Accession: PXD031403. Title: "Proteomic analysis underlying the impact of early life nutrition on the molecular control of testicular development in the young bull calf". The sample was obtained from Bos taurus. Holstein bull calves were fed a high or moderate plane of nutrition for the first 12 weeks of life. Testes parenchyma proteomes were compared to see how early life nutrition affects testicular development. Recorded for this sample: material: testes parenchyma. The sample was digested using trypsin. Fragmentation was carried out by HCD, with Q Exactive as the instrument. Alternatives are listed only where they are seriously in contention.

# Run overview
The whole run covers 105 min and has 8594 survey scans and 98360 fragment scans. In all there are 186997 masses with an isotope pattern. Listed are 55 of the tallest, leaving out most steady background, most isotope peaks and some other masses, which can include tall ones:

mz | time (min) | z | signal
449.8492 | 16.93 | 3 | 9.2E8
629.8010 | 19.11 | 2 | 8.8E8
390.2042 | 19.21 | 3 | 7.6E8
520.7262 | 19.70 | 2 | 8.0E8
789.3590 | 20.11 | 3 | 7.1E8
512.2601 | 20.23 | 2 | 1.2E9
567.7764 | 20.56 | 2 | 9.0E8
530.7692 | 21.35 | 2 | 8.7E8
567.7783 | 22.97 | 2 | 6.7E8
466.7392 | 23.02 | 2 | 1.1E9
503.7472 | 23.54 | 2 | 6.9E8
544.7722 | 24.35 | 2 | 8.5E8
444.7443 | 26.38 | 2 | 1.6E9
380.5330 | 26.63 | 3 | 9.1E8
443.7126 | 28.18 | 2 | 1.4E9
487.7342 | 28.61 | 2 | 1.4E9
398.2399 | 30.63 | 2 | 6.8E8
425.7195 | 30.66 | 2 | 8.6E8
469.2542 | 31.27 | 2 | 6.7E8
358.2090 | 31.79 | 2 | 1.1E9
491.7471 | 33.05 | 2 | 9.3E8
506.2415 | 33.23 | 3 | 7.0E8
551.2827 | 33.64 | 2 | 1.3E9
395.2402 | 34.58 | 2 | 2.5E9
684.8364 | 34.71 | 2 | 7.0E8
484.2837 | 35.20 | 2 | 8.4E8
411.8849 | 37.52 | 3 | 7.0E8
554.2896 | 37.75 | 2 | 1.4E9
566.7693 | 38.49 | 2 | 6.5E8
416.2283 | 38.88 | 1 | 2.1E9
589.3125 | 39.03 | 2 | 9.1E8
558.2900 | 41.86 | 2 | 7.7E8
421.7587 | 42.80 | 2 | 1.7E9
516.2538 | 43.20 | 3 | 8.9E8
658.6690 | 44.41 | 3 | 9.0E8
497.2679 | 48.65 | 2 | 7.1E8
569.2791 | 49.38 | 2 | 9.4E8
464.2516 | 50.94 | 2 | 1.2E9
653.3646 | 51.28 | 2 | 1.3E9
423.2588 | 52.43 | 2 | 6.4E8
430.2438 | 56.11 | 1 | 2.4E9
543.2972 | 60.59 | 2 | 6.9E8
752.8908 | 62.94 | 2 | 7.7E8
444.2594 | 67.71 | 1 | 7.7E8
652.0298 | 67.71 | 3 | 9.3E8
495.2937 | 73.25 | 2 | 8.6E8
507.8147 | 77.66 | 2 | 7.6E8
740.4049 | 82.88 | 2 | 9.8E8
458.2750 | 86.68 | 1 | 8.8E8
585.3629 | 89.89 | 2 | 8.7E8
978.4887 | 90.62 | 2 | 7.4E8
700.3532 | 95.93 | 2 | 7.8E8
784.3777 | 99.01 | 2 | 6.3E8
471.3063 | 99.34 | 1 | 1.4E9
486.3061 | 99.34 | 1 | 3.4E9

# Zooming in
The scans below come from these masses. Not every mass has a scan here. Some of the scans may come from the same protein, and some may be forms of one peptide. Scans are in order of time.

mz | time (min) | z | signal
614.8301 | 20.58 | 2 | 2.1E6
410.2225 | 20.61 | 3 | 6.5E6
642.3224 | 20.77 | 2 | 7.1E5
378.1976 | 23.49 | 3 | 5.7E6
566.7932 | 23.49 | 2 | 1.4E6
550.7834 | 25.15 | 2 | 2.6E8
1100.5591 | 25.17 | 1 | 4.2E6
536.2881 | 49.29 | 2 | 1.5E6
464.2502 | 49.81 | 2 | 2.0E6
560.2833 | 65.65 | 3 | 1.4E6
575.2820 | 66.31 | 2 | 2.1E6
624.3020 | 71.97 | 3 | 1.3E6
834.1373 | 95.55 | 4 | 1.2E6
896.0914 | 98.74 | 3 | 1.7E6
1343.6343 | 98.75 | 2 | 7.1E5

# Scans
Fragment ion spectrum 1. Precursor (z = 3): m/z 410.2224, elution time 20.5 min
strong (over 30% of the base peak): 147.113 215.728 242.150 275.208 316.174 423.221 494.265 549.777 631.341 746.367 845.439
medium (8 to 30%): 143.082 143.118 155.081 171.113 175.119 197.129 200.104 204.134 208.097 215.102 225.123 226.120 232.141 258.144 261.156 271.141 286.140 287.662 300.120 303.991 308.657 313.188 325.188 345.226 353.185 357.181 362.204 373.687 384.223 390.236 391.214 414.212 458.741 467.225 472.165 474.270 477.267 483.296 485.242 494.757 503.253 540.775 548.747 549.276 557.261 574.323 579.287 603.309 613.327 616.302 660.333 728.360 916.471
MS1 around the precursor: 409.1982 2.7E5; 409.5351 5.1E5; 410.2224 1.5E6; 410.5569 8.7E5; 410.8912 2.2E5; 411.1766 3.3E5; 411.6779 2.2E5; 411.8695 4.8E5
Peak labels: {"147.113": "y1", "275.208": "y2", "390.236": "y3", "477.267": "y4", "574.323": "y5", "287.662": "y5++", "631.341": "y6", "316.174": "y6++", "746.367": "y7", "373.687": "y7++", "845.439": "y8", "423.221": "y8++", "916.471": "y9", "458.741": "y9++", "494.265": "y10++", "242.150": "b2", "313.188": "b3", "384.223": "b4", "483.296": "b5", "613.327": "y6-H2O", "728.360": "y7-H2O", "414.212": "y8-H2O++", "549.276": "y11-H2O++", "549.777": "y11-NH3++", "225.123": "b2-NH3", "143.082": "int. AA", "143.118": "int. AV-CO", "155.081": "int. GP", "171.113": "int. AV", "200.104": "int. QA", "215.102": "int. VD", "271.141": "int. QAA", "286.140": "int. AVD", "300.120": "int. PSD"}
Proposed peptide: LQAAVDGPSDKK [0.99]

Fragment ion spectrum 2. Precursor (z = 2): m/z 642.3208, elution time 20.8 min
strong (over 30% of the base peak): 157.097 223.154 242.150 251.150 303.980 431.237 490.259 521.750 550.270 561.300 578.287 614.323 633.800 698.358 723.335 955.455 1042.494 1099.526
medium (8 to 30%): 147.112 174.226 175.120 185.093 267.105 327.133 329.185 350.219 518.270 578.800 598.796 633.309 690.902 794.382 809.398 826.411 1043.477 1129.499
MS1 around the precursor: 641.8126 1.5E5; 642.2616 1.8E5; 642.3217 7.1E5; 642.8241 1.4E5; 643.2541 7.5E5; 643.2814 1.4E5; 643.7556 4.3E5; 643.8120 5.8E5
Peak labels: {"175.120": "y1", "490.259": "y4", "561.300": "y5", "698.358": "y6", "826.411": "y7", "955.455": "y8", "1042.494": "y9", "521.750": "y9++", "578.287": "y10++", "242.150": "b3", "329.185": "b4", "723.335": "b7", "794.382": "b8", "809.398": "y7-NH3", "633.309": "p-H2O++", "633.800": "p-NH3++"}
Proposed peptide: GALSEQHAEVSR [0.99]

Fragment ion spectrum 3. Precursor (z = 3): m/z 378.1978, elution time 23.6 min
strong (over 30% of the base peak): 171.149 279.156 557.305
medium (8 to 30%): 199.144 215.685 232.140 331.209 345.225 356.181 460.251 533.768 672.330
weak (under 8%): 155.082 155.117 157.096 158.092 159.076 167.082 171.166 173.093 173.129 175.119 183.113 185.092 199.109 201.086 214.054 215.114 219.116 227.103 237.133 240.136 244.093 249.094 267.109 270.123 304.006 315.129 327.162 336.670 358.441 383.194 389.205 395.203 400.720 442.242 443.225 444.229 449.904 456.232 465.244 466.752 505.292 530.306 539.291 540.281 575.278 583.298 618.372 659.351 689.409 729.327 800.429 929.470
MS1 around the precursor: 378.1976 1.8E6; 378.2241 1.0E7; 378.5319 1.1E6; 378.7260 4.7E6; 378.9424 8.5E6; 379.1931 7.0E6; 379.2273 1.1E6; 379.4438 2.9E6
Peak labels: {"505.292": "y4", "618.372": "y5", "689.409": "y6", "466.752": "y8++", "201.086": "b2", "315.129": "b3", "400.720": "y7-H2O++", "173.093": "a2"}
Proposed peptide: AENEALAMRK [0.90]
Further peaks fit a co-eluting peptide: TM[+15.9949]VVHEKPDDLGR (4+), giving y1 175.119, y2 232.140, y3 345.225, y4 460.251, y5 575.278, y6 672.330, y8 929.470

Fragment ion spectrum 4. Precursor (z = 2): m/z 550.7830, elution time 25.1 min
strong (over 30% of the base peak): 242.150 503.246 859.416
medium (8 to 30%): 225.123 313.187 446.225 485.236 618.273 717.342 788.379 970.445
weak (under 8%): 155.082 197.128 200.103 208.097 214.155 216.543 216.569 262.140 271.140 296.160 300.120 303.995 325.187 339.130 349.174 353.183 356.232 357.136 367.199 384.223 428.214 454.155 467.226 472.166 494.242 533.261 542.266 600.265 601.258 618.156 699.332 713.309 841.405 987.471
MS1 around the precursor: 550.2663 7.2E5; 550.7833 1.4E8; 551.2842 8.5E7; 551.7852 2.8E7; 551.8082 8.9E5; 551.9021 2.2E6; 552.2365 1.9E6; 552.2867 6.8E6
Against scan 1, this peptide measures about 128.09 Da lighter. Recurring here: that scan's b2, b3 and b4. Moved by the same mass: scan 1's y3 to 262.140 (y2 here), y4 to 349.174 (y3 here), y5 to 446.225 (y4 here), y6 to 503.246 (y5 here), y7 to 618.273 (y6 here).
Peak labels: {"262.140": "y2", "349.174": "y3", "446.225": "y4", "503.246": "y5", "618.273": "y6", "717.342": "y7", "788.379": "y8", "859.416": "y9", "987.471": "y10", "494.242": "y10++", "242.150": "b2", "313.187": "b3", "384.223": "b4", "428.214": "y4-H2O", "485.236": "y5-H2O", "600.265": "y6-H2O", "699.332": "y7-H2O", "841.405": "y9-H2O", "970.445": "y10-NH3", "225.123": "b2-NH3", "296.160": "b3-NH3", "367.199": "b4-NH3", "214.155": "a2", "356.232": "a4", "542.266": "p-NH3++", "155.082": "int. GP", "200.103": "int. QA", "271.140": "int. QAA", "300.120": "int. PSD"}
Proposed peptide: LQAAVDGPSDK [0.99]

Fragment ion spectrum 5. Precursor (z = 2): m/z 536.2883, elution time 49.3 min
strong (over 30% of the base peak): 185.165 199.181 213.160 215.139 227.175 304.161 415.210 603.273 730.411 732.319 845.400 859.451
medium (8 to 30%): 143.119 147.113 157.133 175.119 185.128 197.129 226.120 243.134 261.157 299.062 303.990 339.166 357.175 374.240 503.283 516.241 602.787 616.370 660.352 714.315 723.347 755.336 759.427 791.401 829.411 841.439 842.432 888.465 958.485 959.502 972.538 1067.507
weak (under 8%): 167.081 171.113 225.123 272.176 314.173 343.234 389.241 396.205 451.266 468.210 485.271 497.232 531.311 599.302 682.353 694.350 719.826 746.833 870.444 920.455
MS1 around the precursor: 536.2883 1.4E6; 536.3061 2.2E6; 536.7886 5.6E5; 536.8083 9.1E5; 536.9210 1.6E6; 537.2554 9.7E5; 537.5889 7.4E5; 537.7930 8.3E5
Peak labels: {"175.119": "y1", "304.161": "y2", "516.241": "y4", "603.273": "y5", "732.319": "y6", "845.400": "y7", "958.485": "y8", "227.175": "b2", "199.181": "a2"}
Proposed peptide: LLLESPDER [0.99]

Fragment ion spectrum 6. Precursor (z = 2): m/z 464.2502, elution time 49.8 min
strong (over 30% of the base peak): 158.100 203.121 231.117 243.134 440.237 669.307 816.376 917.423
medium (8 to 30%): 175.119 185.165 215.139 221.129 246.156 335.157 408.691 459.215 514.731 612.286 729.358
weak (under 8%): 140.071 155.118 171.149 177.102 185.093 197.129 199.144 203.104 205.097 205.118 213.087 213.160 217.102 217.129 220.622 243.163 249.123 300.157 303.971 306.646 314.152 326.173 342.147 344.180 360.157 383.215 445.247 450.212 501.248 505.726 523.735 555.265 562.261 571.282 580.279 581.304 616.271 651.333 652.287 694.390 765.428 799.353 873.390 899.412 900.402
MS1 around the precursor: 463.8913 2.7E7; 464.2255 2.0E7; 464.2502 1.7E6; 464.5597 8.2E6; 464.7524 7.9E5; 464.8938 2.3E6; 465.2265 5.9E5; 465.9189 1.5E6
Peak labels: {"175.119": "y1", "501.248": "y3", "616.271": "y4", "729.358": "y5", "199.144": "b2", "171.149": "a2"}
Proposed peptide: VVLDYYR [0.90]
Further peaks fit a co-eluting peptide: MVLETFGGDGHAR (3+), giving b2 231.117, y2 246.156, y3 383.215, y4 440.237, y5 555.265, y6 612.286, y7 669.307, y8 816.376, y9 917.423

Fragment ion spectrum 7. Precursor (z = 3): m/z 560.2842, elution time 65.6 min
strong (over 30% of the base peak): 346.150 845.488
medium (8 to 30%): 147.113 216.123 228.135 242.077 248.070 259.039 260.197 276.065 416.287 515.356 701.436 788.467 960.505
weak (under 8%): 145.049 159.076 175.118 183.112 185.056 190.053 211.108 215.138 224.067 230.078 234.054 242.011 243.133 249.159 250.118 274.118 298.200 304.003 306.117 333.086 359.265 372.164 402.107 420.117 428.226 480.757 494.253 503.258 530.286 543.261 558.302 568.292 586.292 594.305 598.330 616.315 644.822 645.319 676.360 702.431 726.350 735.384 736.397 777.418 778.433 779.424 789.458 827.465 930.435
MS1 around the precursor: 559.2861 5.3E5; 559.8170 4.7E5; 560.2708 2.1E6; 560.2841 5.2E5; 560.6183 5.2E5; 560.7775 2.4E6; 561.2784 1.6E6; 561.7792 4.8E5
Peak labels: {"175.118": "y1", "598.330": "y4", "735.384": "y5", "960.505": "y7", "480.757": "y7++", "530.286": "y8++", "616.315": "y10++", "644.822": "y11++", "726.350": "y12++", "228.135": "b2", "211.108": "b2-NH3", "645.319": "y11++ isotope"}
Proposed peptide: INYGGDVPQHYFLR [0.90]
Further peaks fit a co-eluting peptide: DC[+57.0215]GSWVGVIK (2+), giving y1 147.113, y2 260.197, b2 276.065, b3 333.086, y3 359.265, y4 416.287, b4 420.117, y5 515.356, y6 701.436, y7 788.467, y8 845.488

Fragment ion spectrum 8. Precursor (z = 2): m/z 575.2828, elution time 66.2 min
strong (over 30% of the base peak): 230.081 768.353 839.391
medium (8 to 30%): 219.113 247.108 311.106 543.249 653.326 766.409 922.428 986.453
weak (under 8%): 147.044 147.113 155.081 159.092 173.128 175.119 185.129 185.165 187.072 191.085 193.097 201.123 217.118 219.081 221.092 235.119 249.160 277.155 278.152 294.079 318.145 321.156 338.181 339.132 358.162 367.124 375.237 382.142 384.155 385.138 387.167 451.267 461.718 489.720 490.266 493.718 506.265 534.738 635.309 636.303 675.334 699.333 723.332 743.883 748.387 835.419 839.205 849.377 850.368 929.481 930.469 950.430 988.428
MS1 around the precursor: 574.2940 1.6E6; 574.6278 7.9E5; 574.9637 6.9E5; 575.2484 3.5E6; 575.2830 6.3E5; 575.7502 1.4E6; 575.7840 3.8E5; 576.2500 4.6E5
Peak labels: {"175.119": "y1", "375.237": "y3", "490.266": "y4", "653.326": "y5", "766.409": "y6", "929.481": "y7", "221.092": "b2", "384.155": "b3", "635.309": "y5-H2O", "636.303": "y5-NH3", "193.097": "a2"}
Proposed peptide: YGYLYDLSR [0.90]

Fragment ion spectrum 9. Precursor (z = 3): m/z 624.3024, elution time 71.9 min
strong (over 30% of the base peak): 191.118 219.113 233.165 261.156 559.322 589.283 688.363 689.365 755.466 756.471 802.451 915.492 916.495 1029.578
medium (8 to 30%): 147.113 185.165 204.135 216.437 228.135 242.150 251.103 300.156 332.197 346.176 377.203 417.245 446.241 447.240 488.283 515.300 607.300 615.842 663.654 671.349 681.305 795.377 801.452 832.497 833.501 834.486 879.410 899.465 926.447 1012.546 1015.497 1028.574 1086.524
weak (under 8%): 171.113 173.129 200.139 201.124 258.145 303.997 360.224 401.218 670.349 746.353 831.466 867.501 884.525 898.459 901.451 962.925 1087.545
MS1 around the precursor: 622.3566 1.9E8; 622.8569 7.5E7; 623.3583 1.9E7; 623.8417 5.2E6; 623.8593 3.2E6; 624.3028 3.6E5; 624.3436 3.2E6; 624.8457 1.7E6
Peak labels: {"147.113": "y1", "204.135": "y2", "901.451": "y9", "1015.497": "y10", "1086.524": "y11", "879.410": "y18++", "171.113": "b2", "258.145": "a3"}
Proposed peptide: LGDDAEALANGFEHGGLGK [0.90]
Further peaks fit a co-eluting peptide: AFINLEAAGVGGK (2+), giving b2 219.113, y3 261.156, b3 332.197, y4 360.224, y5 417.245, b4 446.241, y6 488.283, b5 559.322, b6 688.363, y9 801.452, y10 915.492, y11 1028.574

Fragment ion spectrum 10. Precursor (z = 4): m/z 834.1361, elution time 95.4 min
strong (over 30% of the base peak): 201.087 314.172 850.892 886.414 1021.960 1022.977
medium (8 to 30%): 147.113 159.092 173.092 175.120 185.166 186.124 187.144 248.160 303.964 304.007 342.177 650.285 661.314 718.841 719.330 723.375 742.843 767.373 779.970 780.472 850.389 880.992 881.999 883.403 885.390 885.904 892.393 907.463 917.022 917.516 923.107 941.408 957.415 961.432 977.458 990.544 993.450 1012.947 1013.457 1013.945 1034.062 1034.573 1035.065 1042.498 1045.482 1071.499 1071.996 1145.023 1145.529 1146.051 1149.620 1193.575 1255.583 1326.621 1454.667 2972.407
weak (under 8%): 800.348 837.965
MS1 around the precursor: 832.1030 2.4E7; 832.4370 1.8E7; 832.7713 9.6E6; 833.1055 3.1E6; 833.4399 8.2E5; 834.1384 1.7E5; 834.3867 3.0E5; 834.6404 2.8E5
Peak labels: {"650.285": "y5", "661.314": "y11++", "742.843": "y12++", "850.389": "y14++", "885.904": "y15++", "993.450": "y17++", "1021.960": "y18++", "1071.499": "y19++", "1145.023": "y20++", "201.087": "b2", "314.172": "b3", "1045.482": "b9", "1012.947": "y18-H2O++", "1013.457": "y18-NH3++", "767.373": "b7-NH3", "173.092": "a2", "159.092": "immonium W", "850.892": "y14++ isotope", "886.414": "y15++ isotope", "1071.996": "y19++ isotope", "1145.529": "y20++ isotope"}
Proposed peptide: AEILGNWNM[+15.9949]FVGSQATNYGEDLTRHHDEL [0.90]

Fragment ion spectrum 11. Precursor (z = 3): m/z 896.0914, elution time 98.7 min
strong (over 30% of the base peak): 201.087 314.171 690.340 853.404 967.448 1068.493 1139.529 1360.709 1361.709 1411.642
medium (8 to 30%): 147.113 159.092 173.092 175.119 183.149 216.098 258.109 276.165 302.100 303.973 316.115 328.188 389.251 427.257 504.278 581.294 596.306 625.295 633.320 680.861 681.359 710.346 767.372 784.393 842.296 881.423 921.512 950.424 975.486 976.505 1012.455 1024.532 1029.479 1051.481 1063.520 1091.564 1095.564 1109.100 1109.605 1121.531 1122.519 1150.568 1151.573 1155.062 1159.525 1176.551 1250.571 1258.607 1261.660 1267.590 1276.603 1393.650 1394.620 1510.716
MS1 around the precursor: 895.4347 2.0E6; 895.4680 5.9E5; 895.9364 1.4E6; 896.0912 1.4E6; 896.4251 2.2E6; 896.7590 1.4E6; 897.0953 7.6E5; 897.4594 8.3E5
Peak labels: {"175.119": "y1", "276.165": "y2", "389.251": "y3", "504.278": "y4", "633.320": "y5", "690.340": "y6", "853.404": "y7", "967.448": "y8", "1068.493": "y9", "1139.529": "y10", "1267.590": "y11", "1411.642": "y13", "1510.716": "y14", "201.087": "b2", "314.171": "b3", "427.257": "b4", "784.393": "b7", "1029.479": "b9", "1176.551": "b10", "950.424": "y8-NH3", "1121.531": "y10-H2O", "1250.571": "y11-NH3", "625.295": "y11-H2O++", "1394.620": "y13-NH3", "581.294": "b6-NH3", "767.372": "b7-NH3", "881.423": "b8-NH3", "1012.455": "b9-NH3", "1159.525": "b10-NH3", "173.092": "a2", "216.098": "int. SQ", "302.100": "int. GED", "159.092": "immonium W"}
Proposed peptide: AEILGNWNMFVGSQATNYGEDLTR [0.99]
Further peaks fit a co-eluting peptide: DAEAFYASEVLSTNFK (2+), giving y1 147.113, b3 316.115, y5 596.306, y9 1024.532, y10 1095.564

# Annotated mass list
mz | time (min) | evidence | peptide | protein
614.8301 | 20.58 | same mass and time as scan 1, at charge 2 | LQAAVDGPSDKK | BCAP31
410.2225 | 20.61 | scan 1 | LQAAVDGPSDKK | BCAP31
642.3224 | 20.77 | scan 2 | GALSEQHAEVSR | BICD2
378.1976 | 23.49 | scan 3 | AENEALAMRK | BCAP31
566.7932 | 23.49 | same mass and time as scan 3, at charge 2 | AENEALAMRK | BCAP31
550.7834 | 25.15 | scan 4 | LQAAVDGPSDK | BCAP31
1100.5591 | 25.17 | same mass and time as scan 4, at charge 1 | LQAAVDGPSDK | BCAP31
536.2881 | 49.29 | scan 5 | LLLESPDER | NBAS
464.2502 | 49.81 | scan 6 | VVLDYYR | BICD2
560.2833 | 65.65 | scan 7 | INYGGDVPQHYFLR | SEC14L4
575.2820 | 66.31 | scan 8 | YGYLYDLSR | NBAS
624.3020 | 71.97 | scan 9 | LGDDAEALANGFEHGGLGK | BICD2
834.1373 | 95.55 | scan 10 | AEILGNWNM[+15.9949]FVGSQATNYGEDLTRHHDEL | RCN3
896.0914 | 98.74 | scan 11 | AEILGNWNMFVGSQATNYGEDLTR | RCN3
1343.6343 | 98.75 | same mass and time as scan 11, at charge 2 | AEILGNWNMFVGSQATNYGEDLTR | RCN3

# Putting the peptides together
- Scans 1, 3 and 4: 3 peptides of B-cell receptor-associated protein (BCAP31, Q5E9F1). These scans cover residues 204-213 and 232-243 of its 245 residues.
- Scans 2, 6 and 9: 3 peptides of BICD cargo adaptor 2 (BICD2, G3N3P0). These scans cover residues 285-303, 371-382 and 545-551 of its 805 residues.
- Scans 5 and 8: 2 peptides of NBAS subunit of NRZ tethering complex (NBAS, A0A3Q1MF39). These scans cover residues 1765-1773 and 2036-2044 of its 2149 residues.
- Scans 10 and 11: 2 peptides of Reticulocalbin-3 (RCN3, Q2KJ39). These scans cover residues 300-328 of its 328 residues.